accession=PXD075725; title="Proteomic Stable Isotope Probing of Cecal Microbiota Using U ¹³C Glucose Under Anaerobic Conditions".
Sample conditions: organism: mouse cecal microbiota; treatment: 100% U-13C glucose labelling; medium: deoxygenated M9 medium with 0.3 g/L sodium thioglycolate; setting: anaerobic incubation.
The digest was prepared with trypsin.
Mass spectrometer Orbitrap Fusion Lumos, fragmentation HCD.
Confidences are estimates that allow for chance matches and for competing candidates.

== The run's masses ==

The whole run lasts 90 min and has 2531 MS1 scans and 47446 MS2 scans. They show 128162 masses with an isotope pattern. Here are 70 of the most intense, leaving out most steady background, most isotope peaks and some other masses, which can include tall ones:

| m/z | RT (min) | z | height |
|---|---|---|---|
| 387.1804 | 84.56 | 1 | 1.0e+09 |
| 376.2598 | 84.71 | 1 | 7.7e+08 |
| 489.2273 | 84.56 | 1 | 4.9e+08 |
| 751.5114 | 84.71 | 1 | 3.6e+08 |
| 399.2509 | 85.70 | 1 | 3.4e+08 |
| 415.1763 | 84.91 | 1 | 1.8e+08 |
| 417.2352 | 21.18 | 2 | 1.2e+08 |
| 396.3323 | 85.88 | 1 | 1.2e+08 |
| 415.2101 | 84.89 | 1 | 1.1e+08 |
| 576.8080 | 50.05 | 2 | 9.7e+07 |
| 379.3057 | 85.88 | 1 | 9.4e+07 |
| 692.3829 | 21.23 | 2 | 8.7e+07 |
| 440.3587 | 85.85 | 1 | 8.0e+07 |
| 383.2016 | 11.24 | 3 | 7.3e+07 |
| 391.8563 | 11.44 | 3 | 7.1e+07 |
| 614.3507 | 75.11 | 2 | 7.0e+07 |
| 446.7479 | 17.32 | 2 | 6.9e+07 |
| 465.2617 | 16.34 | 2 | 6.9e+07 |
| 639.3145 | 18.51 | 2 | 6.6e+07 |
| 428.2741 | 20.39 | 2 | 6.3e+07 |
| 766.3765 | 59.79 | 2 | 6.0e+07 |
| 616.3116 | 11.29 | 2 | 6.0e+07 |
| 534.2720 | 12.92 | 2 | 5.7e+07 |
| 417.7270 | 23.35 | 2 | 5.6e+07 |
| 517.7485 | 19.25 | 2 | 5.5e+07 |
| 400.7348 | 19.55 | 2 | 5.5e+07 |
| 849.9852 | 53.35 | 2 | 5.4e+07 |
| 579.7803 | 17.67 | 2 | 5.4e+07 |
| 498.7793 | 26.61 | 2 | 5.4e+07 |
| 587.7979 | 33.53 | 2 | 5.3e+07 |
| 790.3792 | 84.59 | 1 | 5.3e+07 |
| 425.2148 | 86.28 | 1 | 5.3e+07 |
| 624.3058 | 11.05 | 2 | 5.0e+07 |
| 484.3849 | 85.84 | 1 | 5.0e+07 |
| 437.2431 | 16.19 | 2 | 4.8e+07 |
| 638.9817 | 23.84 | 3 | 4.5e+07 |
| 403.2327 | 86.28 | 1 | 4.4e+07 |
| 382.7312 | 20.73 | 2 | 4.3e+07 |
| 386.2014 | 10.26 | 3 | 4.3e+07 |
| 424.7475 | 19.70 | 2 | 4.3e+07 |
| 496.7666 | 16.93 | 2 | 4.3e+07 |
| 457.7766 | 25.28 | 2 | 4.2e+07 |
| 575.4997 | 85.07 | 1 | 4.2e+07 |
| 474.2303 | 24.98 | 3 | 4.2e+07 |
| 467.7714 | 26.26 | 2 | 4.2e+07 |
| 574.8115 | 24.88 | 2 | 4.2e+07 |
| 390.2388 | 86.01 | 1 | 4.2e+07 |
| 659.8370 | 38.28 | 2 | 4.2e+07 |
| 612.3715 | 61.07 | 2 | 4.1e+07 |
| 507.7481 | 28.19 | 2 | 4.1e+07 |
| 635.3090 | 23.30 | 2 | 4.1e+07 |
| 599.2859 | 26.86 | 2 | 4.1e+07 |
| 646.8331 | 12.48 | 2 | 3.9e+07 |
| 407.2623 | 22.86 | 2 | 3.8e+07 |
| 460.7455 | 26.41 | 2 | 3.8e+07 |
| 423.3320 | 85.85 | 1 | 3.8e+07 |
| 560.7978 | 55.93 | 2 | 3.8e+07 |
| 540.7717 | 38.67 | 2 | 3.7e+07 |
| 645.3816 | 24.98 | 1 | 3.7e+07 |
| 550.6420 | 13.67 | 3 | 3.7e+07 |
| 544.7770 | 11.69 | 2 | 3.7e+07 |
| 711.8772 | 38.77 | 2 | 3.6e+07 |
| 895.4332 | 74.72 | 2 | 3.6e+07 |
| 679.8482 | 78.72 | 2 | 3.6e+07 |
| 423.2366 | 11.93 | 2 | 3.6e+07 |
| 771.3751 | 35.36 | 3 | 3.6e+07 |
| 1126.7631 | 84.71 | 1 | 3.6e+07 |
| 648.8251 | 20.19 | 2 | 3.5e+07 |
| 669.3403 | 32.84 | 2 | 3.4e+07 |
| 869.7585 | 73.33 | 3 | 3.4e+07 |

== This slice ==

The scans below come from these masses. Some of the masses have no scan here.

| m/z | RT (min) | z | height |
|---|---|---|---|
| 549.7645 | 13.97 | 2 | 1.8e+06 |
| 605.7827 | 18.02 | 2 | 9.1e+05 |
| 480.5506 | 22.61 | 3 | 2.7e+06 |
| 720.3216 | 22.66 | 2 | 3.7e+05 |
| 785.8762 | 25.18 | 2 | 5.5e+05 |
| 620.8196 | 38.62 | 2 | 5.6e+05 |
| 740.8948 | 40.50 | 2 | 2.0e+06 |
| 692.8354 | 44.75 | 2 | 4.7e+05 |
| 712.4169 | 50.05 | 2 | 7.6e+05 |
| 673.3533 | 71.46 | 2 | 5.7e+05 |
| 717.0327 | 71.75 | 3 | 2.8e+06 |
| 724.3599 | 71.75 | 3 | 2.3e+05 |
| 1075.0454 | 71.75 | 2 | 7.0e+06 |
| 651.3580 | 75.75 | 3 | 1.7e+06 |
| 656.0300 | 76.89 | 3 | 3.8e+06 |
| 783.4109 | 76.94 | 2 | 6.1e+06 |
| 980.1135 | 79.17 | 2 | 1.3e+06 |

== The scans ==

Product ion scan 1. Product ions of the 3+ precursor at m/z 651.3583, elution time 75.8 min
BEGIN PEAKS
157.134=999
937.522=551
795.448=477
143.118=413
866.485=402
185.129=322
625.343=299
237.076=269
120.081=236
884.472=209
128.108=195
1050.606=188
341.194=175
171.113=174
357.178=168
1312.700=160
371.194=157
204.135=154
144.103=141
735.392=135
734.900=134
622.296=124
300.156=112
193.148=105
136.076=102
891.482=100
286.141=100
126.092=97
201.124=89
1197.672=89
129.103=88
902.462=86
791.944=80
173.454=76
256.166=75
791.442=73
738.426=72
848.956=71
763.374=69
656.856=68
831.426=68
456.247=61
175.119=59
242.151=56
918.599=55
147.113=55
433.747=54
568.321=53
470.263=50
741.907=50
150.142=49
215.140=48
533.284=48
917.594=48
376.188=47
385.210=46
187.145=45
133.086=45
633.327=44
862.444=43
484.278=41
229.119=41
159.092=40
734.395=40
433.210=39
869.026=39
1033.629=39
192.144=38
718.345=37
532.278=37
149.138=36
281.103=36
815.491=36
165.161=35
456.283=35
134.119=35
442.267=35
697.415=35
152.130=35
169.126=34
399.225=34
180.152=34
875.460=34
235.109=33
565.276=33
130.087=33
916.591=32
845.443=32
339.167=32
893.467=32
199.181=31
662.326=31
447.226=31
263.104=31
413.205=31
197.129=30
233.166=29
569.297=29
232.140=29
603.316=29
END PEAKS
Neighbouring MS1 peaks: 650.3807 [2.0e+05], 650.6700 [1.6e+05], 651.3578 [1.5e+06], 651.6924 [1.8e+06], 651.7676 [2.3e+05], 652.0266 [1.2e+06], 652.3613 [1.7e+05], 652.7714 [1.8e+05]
Assignments: 147.113 -> y1, 204.135 -> y2, 341.194 -> y3, 568.321 -> y5, 625.343 -> y6, 738.426 -> y7, 795.448 -> y8, 866.485 -> y9, 433.747 -> y9++, 937.522 -> y10, 1050.606 -> y11, 1197.672 -> y12, 1312.700 -> y13, 656.856 -> y13++, 734.900 -> y15++, 791.442 -> y16++, 848.956 -> y17++, 884.472 -> y18++, 185.129 -> b2, 256.166 -> b3, 371.194 -> b4, 484.278 -> b5, 902.462 -> b9, 129.103 -> y1-H2O, 130.087 -> y1-NH3, 157.134 -> a2, 456.283 -> a5, 143.118 -> internal LG-CO, 171.113 -> internal LG, 201.124 -> internal DL-CO, 229.119 -> internal DL, 235.109 -> internal DF-CO, 242.151 -> internal AGI, 263.104 -> internal DF, 286.141 -> internal DLG, 300.156 -> internal IAD, 357.178 -> internal ADLG, 376.188 -> internal DFL, 385.210 -> internal DLGV, 447.226 -> internal DFLA, 120.081 -> immonium F, 791.944 -> y16++ isotope
Call: AIADLGVDFLAAGIGNIHGK
Confidence: very strong

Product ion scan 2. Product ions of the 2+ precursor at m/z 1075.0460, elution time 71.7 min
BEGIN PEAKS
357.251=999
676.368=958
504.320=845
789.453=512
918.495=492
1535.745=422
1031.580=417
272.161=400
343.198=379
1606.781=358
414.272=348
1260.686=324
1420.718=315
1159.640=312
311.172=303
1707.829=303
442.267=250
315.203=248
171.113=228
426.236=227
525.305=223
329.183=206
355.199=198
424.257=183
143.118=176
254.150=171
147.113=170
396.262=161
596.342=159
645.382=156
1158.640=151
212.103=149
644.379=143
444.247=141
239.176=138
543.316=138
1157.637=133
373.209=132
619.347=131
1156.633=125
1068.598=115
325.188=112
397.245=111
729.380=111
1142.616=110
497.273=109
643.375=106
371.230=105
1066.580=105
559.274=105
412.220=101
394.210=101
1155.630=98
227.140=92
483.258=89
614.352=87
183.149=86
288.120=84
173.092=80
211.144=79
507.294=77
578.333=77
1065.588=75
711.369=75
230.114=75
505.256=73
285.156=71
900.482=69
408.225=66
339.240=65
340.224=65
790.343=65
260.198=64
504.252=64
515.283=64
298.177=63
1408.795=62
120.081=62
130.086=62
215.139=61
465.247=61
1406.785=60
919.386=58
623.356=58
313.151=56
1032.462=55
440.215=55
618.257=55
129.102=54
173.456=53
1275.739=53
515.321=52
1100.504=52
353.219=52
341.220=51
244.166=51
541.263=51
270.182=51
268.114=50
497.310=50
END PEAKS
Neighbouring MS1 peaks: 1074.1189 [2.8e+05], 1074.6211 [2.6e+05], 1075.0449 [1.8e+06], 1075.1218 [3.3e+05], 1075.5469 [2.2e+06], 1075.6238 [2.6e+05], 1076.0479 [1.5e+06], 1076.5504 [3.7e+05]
Assignments: 147.113 -> y1, 260.198 -> y2, 357.251 -> y3, 504.320 -> y4, 619.347 -> y5, 676.368 -> y6, 789.453 -> y7, 918.495 -> y8, 1031.580 -> y9, 1159.640 -> y10, 1260.686 -> y11, 1420.718 -> y12, 1535.745 -> y13, 1606.781 -> y14, 1707.829 -> y15, 171.113 -> b2, 272.161 -> b3, 329.183 -> b4, 442.267 -> b5, 543.316 -> b6, 614.352 -> b7, 729.380 -> b8, 129.102 -> y1-H2O, 130.086 -> y1-NH3, 339.240 -> y3-H2O, 340.224 -> y3-NH3, 900.482 -> y8-H2O, 1142.616 -> y10-NH3, 254.150 -> b3-H2O, 311.172 -> b4-H2O, 424.257 -> b5-H2O, 525.305 -> b6-H2O, 596.342 -> b7-H2O, 711.369 -> b8-H2O, 1100.504 -> b11-H2O, 143.118 -> a2, 244.166 -> a3, 414.272 -> a5, 515.321 -> a6, 173.092 -> internal AT, 183.149 -> internal PL-CO, 211.144 -> internal PL, 212.103 -> internal TQ-H2O, 215.139 -> internal LT, 230.114 -> internal TQ, 288.120 -> internal TAD, 325.188 -> internal TQL-H2O, 343.198 -> internal TQL, 373.209 -> internal TGLT, 120.081 -> immonium F
Call: VATGLTADC[+57.0215]TQLEIGDFPLK
Confidence: very strong

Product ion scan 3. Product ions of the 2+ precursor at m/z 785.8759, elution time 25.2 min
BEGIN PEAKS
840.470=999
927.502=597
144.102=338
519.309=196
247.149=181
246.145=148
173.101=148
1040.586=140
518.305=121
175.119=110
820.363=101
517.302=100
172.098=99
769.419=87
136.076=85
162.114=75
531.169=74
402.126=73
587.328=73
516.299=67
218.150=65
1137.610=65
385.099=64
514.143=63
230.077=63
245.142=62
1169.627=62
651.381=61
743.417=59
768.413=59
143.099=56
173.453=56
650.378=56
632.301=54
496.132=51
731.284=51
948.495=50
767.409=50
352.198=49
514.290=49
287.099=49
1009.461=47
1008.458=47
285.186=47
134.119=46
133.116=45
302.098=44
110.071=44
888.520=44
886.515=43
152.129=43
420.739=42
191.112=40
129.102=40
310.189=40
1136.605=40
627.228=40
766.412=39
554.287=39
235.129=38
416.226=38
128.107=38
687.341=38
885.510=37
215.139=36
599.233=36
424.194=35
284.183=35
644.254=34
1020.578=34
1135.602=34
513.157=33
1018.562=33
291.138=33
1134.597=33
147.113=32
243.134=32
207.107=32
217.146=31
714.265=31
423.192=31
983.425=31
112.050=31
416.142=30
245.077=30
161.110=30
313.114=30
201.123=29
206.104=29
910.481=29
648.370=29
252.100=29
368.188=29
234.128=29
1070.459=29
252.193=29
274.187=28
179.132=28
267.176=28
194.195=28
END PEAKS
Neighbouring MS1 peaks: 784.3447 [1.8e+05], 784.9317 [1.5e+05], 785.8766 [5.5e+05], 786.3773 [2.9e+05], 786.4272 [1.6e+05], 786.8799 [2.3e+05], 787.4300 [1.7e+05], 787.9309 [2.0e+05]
Assignments: 175.119 -> y1, 274.187 -> y2, 587.328 -> y5, 743.417 -> y7, 840.470 -> y8, 420.739 -> y8++, 927.502 -> y9, 1040.586 -> y10, 1169.627 -> y11, 230.077 -> b2, 287.099 -> b3, 402.126 -> b4, 531.169 -> b5, 644.254 -> b6, 731.284 -> b7, 910.481 -> y9-NH3, 385.099 -> b4-NH3, 513.157 -> b5-H2O, 514.143 -> b5-NH3, 627.228 -> b6-NH3, 714.265 -> b7-NH3, 302.098 -> internal GDE, 416.142 -> internal NGDE
Call: DNGDELSPGVNQAVR
Confidence: very strong

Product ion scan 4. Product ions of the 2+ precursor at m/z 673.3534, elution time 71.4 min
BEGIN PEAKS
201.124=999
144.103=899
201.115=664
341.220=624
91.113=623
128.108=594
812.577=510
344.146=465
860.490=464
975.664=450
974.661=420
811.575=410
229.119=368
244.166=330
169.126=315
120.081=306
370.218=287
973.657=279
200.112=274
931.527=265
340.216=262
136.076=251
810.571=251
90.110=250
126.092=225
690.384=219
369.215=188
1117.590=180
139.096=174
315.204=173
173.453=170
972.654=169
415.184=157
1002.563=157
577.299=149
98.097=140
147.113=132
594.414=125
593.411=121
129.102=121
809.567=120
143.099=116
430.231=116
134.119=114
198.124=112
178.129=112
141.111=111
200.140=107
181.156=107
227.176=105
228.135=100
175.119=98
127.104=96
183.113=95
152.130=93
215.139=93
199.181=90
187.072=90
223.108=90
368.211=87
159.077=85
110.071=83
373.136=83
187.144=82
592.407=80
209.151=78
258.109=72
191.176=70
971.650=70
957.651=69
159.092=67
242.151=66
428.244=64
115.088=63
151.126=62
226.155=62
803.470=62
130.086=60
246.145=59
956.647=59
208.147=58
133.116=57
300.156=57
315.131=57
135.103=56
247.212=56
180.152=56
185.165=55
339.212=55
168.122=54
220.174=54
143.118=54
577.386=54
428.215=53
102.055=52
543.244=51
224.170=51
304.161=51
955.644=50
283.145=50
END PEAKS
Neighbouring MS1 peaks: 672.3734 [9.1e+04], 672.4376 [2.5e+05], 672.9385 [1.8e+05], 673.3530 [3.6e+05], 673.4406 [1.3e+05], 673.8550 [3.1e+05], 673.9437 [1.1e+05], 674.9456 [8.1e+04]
Assignments: 147.113 -> y1, 244.166 -> y2, 315.204 -> y3, 430.231 -> y4, 577.299 -> y5, 690.384 -> y6, 803.470 -> y7, 860.490 -> y8, 931.527 -> y9, 1002.563 -> y10, 1117.590 -> y11, 229.119 -> b2, 344.146 -> b3, 415.184 -> b4, 543.244 -> b6, 129.102 -> y1-H2O, 130.086 -> y1-NH3, 226.155 -> y2-H2O, 201.124 -> a2, 242.151 -> internal AGL, 258.109 -> internal DAA, 300.156 -> internal LDA, 315.131 -> internal DAAG, 120.081 -> immonium F
Call: DLDAAGLLFDAPK
Confidence: very strong

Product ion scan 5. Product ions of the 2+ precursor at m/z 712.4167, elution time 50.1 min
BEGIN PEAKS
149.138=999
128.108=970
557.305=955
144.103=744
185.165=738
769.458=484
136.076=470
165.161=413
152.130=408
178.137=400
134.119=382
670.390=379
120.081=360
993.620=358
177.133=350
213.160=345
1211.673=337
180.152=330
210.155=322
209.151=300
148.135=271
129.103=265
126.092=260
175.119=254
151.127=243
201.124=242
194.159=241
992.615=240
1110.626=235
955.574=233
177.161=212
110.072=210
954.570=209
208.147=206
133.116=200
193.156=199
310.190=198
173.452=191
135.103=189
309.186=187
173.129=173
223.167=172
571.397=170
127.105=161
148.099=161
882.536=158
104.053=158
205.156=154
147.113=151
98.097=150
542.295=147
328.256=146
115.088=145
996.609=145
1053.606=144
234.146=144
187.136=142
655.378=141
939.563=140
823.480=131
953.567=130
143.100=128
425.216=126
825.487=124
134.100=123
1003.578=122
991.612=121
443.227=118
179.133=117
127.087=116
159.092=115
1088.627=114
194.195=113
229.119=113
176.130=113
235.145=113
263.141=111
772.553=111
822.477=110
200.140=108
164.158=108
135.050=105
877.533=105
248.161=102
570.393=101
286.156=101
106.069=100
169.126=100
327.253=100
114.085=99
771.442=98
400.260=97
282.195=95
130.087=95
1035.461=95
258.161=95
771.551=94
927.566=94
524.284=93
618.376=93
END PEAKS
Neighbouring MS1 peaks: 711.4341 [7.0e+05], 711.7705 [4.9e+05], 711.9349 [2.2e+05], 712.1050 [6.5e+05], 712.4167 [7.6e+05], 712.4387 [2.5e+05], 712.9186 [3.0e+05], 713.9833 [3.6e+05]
Assignments: 175.119 -> y1, 557.305 -> y5, 670.390 -> y6, 769.458 -> y7, 882.536 -> y8, 939.563 -> y9, 1053.606 -> y11, 1110.626 -> y12, 1211.673 -> y13, 213.160 -> b2, 542.295 -> b7, 655.378 -> b8, 443.227 -> y4-NH3, 524.284 -> b7-H2O, 185.165 -> a2
Call: VITGGGGLVIPGVER
Confidence: very strong

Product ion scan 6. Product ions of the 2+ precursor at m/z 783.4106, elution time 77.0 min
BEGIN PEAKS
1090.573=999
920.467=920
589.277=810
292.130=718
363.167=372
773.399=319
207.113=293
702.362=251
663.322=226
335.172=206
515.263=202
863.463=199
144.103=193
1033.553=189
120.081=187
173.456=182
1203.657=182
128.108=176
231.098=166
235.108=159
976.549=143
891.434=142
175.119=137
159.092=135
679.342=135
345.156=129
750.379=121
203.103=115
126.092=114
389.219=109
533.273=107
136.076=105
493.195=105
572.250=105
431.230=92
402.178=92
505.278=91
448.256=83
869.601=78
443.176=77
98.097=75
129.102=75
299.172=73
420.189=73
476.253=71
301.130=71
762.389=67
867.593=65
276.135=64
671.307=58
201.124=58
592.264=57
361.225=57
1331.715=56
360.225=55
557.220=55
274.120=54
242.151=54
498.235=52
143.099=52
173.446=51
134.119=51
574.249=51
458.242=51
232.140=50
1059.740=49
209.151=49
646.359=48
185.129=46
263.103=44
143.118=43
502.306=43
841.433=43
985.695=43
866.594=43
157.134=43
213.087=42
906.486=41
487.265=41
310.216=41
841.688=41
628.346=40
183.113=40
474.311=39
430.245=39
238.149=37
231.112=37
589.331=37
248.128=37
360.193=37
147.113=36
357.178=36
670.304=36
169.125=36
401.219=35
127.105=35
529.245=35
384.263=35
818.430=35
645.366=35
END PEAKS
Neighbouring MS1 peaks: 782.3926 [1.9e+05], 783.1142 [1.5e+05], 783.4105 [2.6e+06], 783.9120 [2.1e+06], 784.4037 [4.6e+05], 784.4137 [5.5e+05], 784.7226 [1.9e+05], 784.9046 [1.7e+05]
Assignments: 175.119 -> y1, 232.140 -> y2, 589.277 -> y5, 702.362 -> y6, 773.399 -> y7, 920.467 -> y8, 1033.553 -> y9, 1090.573 -> y10, 1331.715 -> y13, 235.108 -> b2, 292.130 -> b3, 363.167 -> b4, 476.253 -> b5, 533.273 -> b6, 646.359 -> b7, 572.250 -> y5-NH3, 274.120 -> b3-H2O, 345.156 -> b4-H2O, 458.242 -> b5-H2O, 515.263 -> b6-H2O, 628.346 -> b7-H2O, 207.113 -> a2, 335.172 -> a4, 448.256 -> a5, 505.278 -> a6, 157.134 -> internal AI-CO, 185.129 -> internal AI, 242.151 -> internal GAI, 276.135 -> internal FGA, 299.172 -> internal GAIG, 389.219 -> internal FGAI, 120.081 -> immonium F
Call: SFGAIGIFAIPEMGR
Confidence: very strong

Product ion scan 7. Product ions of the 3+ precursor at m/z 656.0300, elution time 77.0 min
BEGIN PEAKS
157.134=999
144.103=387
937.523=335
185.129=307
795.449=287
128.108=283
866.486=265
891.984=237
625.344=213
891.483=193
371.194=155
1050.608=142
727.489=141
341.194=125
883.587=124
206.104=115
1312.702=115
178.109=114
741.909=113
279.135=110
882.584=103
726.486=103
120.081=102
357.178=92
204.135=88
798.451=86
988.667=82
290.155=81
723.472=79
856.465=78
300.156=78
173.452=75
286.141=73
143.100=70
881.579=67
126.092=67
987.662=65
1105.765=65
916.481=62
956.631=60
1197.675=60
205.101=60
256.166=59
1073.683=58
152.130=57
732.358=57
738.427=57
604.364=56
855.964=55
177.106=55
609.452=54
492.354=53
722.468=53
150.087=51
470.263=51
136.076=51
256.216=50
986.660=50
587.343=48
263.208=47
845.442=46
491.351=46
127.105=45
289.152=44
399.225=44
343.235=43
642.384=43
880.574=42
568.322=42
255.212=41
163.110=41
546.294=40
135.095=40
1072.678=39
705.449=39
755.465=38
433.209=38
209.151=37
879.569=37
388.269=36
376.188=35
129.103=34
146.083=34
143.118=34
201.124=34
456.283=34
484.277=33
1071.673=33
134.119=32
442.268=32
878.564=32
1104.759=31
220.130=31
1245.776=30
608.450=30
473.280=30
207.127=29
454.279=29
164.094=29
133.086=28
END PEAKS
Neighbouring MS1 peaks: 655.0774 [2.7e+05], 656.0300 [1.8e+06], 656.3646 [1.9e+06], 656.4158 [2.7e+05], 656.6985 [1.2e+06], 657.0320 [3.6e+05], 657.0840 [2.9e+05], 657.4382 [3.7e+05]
Assignments: none made
Call: unidentified

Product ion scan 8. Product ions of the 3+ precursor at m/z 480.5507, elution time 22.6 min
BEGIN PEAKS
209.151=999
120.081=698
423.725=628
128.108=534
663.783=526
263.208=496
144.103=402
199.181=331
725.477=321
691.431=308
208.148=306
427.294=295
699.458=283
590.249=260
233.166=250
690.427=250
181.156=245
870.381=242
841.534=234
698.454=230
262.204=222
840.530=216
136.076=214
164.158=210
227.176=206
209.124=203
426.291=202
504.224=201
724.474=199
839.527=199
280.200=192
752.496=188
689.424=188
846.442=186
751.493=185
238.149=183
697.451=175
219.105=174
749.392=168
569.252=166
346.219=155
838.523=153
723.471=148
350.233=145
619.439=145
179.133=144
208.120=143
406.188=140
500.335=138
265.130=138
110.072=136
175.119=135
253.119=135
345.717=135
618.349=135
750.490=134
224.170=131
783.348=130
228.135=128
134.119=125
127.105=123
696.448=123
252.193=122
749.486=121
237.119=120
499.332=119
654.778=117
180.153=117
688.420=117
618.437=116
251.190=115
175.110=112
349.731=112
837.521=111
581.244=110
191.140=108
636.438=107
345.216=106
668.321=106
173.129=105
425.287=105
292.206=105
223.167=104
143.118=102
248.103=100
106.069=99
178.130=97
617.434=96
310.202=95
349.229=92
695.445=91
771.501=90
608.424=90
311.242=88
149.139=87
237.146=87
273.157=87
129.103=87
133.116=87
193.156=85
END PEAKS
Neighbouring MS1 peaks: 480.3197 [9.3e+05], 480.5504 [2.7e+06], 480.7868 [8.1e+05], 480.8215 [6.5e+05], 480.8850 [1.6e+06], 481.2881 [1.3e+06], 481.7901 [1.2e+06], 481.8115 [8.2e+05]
Assignments: 175.119 -> y1, 406.188 -> y3, 569.252 -> y4, 668.321 -> y5, 783.348 -> y6, 870.381 -> y7, 504.224 -> y8++, 590.249 -> y10++, 663.783 -> y11++, 581.244 -> y10-H2O++, 654.778 -> y11-H2O++, 233.166 -> a2, 110.072 -> immonium H, 120.081 -> immonium F, 136.076 -> immonium Y
Call: IFGDHSDVYAC[+57.0215]R
Confidence: very strong

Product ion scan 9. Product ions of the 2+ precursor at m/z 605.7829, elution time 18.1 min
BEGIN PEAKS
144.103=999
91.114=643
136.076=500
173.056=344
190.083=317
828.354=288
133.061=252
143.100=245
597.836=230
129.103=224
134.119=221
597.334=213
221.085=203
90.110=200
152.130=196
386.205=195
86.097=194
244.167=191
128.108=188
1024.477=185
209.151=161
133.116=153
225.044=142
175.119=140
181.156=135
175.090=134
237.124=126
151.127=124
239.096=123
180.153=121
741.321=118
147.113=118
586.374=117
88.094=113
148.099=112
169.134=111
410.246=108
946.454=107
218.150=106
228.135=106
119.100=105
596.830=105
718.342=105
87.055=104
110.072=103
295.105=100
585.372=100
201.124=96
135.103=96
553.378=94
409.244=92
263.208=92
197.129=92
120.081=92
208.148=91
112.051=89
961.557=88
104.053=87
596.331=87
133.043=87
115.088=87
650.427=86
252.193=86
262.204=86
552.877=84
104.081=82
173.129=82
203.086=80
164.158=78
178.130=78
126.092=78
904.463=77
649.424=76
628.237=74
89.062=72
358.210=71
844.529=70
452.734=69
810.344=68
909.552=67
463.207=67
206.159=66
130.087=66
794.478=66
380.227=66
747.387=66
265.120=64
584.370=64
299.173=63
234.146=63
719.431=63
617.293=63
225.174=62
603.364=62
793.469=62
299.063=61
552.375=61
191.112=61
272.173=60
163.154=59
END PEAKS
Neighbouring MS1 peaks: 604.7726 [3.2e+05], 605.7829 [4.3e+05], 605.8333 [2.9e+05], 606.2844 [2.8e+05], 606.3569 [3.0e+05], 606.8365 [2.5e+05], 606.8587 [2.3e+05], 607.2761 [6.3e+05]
Assignments: 175.119 -> y1, 272.173 -> y2, 617.293 -> y5, 718.342 -> y6, 946.454 -> y8, 265.120 -> b2, 237.124 -> a2, 86.097 -> immonium L/I, 136.076 -> immonium Y
Call: YTDLTDTEPR
Confidence: strong

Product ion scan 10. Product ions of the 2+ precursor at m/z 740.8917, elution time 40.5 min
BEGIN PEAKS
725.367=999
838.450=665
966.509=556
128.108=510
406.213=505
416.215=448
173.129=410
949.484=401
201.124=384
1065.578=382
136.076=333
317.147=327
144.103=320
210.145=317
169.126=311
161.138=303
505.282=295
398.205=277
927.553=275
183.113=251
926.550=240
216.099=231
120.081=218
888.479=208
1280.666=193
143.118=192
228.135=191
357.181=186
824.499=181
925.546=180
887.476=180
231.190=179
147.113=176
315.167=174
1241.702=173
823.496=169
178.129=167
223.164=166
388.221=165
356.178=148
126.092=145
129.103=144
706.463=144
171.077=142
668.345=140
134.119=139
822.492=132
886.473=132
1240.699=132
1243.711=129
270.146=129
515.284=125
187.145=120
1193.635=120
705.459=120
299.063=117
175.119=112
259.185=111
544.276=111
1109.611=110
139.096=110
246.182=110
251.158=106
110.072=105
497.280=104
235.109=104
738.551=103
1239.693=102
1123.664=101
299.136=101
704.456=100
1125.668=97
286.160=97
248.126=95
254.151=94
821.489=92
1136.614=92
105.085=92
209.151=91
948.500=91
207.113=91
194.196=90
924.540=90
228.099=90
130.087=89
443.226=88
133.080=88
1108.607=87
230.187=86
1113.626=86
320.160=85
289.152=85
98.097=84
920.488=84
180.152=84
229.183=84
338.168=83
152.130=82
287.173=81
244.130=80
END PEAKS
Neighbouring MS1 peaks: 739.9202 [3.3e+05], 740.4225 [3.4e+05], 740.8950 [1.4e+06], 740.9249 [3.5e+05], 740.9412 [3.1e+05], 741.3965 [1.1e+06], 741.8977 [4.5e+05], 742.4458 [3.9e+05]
Assignments: none made
Call: unknown

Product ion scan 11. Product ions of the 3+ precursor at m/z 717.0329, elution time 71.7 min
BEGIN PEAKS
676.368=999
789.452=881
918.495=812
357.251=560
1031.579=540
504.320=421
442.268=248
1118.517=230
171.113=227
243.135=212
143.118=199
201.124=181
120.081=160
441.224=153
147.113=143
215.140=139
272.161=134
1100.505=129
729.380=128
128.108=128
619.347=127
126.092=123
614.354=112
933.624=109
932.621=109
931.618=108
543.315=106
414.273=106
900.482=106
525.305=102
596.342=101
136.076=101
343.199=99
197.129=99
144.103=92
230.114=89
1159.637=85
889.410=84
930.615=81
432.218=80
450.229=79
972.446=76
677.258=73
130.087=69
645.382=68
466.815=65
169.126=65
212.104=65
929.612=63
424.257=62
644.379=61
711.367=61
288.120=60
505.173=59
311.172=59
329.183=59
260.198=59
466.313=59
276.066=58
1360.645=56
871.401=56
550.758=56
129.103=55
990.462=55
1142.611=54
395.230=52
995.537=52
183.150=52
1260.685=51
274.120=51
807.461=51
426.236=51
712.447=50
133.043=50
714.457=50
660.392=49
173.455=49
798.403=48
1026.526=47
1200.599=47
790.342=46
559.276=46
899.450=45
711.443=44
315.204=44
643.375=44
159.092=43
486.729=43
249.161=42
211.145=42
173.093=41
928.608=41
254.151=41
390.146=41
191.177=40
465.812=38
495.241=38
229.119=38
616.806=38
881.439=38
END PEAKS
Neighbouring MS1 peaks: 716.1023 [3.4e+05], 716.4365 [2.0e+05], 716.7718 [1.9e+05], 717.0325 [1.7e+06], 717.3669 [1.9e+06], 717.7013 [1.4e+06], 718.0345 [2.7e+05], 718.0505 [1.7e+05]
The same neutral mass as scan 2, at another charge and at about the same time. Shared peaks include scan 2's y4, y5, y6, y7, y8, y9, y10 and y11.
Assignments: 147.113 -> y1, 260.198 -> y2, 357.251 -> y3, 504.320 -> y4, 619.347 -> y5, 676.368 -> y6, 789.452 -> y7, 395.230 -> y7++, 918.495 -> y8, 1031.579 -> y9, 1159.637 -> y10, 1260.685 -> y11, 171.113 -> b2, 272.161 -> b3, 329.183 -> b4, 442.268 -> b5, 543.315 -> b6, 614.354 -> b7, 729.380 -> b8, 889.410 -> b9, 990.462 -> b10, 1118.517 -> b11, 1360.645 -> b13, 129.103 -> y1-H2O, 130.087 -> y1-NH3, 900.482 -> y8-H2O, 1142.611 -> y10-NH3, 254.151 -> b3-H2O, 311.172 -> b4-H2O, 424.257 -> b5-H2O, 525.305 -> b6-H2O, 596.342 -> b7-H2O, 871.401 -> b9-H2O, 972.446 -> b10-H2O, 1100.505 -> b11-H2O, 143.118 -> a2, 414.273 -> a5, 173.093 -> internal AT, 183.150 -> internal PL-CO, 197.129 -> internal LT-H2O, 211.145 -> internal PL, 212.104 -> internal TQ-H2O, 215.140 -> internal LT, 230.114 -> internal TQ, 243.135 -> internal LE, 276.066 -> internal DC[+57.0215], 288.120 -> internal TAD, 343.199 -> internal TQL, 390.146 -> internal C[+57.0215]TQ, 505.173 -> internal DC[+57.0215]TQ, 120.081 -> immonium F, 133.043 -> immonium C(cam)
Call: VATGLTADC[+57.0215]TQLEIGDFPLK
Confidence: very strong

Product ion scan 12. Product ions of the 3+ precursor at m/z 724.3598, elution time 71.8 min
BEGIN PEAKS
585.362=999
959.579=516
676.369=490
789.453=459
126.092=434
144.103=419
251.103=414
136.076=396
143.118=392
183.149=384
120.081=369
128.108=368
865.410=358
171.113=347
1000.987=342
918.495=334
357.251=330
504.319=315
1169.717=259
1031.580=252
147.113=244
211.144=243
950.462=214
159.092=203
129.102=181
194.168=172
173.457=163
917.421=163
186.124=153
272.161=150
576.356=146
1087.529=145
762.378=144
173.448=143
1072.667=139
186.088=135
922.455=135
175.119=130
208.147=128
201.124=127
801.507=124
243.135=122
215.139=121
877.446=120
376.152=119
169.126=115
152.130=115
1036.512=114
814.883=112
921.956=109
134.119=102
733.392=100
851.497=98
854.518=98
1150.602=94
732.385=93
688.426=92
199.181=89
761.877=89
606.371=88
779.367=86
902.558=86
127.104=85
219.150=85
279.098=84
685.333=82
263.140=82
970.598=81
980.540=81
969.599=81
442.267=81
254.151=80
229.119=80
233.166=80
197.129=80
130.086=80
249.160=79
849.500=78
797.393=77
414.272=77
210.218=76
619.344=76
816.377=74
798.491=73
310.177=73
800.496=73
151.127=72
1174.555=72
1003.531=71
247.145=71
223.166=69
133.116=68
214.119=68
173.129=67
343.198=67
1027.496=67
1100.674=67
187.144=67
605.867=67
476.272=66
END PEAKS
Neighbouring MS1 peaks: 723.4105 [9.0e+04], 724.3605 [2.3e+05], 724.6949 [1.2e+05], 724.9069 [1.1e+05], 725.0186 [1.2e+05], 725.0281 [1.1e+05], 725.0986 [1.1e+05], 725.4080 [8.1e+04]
Relative to scan 2, this peptide measures about 21.98 Da heavier. Shared peaks include scan 2's y1, y3, y4, y5, y6, y7, y8 and y9.
Assignments: 147.113 -> y1, 357.251 -> y3, 504.319 -> y4, 619.344 -> y5, 310.177 -> y5++, 676.369 -> y6, 789.453 -> y7, 918.495 -> y8, 1031.580 -> y9, 779.367 -> y13++, 814.883 -> y14++, 865.410 -> y15++, 921.956 -> y16++, 950.462 -> y17++, 1000.987 -> y18++, 1036.512 -> y19++, 171.113 -> b2, 272.161 -> b3, 442.267 -> b5, 129.102 -> y1-H2O, 130.086 -> y1-NH3, 1027.496 -> y19-H2O++, 254.151 -> b3-H2O, 143.118 -> a2, 414.272 -> a5, 343.198 -> internal TQL, 120.081 -> immonium F, 922.455 -> y16++ isotope
Call: VATGLTADC[+57.0215]TQLEIGDFPLK with a sodium ion in place of a proton (+21.982 Da); the site is not settled
Confidence: strong

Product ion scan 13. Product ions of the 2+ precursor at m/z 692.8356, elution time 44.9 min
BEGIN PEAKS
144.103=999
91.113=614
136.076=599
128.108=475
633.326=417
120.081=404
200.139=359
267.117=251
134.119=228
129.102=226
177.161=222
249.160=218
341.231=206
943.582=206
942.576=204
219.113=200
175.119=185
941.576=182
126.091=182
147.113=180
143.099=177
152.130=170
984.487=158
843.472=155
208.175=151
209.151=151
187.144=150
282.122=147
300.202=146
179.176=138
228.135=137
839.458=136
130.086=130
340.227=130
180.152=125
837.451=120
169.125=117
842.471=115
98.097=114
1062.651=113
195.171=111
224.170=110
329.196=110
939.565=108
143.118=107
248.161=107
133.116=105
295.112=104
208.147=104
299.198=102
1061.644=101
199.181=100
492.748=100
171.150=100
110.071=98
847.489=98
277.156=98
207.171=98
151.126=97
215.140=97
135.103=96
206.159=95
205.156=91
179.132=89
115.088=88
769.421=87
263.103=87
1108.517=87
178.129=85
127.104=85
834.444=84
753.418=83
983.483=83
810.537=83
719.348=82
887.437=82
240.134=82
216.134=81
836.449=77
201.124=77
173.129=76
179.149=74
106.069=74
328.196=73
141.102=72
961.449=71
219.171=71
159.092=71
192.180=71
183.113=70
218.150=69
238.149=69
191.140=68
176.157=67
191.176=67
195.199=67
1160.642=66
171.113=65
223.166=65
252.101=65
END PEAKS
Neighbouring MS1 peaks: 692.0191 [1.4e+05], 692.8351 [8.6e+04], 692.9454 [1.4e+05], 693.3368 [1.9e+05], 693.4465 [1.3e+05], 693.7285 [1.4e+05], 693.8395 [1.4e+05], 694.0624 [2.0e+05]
Assignments: 175.119 -> y1, 329.196 -> y3, 719.348 -> y6, 961.449 -> y8, 1108.517 -> y9, 277.156 -> b2, 249.160 -> a2, 120.081 -> immonium F, 136.076 -> immonium Y
Call: YIFNQFDQPGR
Confidence: weak

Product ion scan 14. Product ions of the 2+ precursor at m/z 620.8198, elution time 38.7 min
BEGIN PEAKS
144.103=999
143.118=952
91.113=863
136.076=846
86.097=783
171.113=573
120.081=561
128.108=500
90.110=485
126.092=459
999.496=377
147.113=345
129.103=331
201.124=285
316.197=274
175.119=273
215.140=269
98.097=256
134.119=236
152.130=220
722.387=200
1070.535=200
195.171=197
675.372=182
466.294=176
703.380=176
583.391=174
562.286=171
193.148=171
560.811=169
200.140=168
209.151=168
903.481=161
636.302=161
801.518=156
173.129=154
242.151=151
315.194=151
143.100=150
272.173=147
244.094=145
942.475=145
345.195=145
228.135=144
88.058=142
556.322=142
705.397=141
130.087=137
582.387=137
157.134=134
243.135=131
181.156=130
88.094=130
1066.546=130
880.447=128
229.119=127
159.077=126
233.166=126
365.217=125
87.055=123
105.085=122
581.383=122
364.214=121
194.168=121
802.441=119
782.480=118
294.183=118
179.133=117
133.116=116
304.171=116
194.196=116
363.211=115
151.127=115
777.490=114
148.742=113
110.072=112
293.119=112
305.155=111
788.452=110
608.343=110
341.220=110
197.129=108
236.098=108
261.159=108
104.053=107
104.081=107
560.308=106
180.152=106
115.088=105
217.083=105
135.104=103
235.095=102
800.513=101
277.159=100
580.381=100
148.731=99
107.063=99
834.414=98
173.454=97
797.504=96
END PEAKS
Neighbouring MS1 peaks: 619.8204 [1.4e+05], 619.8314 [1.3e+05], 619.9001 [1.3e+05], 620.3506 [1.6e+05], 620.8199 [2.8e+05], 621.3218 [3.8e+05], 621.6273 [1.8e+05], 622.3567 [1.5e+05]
Assignments: 147.113 -> y1, 294.183 -> y2, 608.343 -> y5, 722.387 -> y6, 942.475 -> y8, 999.496 -> y9, 1070.535 -> y10, 171.113 -> b2, 242.151 -> b3, 129.103 -> y1-H2O, 130.087 -> y1-NH3, 277.159 -> y2-NH3, 143.118 -> a2, 86.097 -> immonium L/I, 87.055 -> immonium N, 120.081 -> immonium F, 136.076 -> immonium Y
Call: GLAGGYNSNLFK
Confidence: very strong

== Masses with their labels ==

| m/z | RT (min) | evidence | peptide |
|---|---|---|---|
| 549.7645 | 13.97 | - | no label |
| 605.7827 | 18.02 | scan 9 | YTDLTDTEPR |
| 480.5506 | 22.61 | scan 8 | IFGDHSDVYAC[+57.0215]R |
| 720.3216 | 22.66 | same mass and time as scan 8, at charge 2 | IFGDHSDVYAC[+57.0215]R |
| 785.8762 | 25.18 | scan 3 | DNGDELSPGVNQAVR |
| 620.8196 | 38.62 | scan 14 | GLAGGYNSNLFK |
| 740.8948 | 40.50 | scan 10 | no label |
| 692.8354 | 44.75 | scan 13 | YIFNQFDQPGR (only a guess) |
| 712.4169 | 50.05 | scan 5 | VITGGGGLVIPGVER |
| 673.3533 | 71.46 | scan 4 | DLDAAGLLFDAPK |
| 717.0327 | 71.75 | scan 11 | VATGLTADC[+57.0215]TQLEIGDFPLK |
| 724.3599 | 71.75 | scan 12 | VATGLTADC[+57.0215]TQLEIGDFPLK + a sodium ion in place of a proton (+21.982 Da) (site open) |
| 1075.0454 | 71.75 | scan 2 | VATGLTADC[+57.0215]TQLEIGDFPLK |
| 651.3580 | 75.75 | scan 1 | AIADLGVDFLAAGIGNIHGK |
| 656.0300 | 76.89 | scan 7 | no label |
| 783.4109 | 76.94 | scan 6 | SFGAIGIFAIPEMGR |
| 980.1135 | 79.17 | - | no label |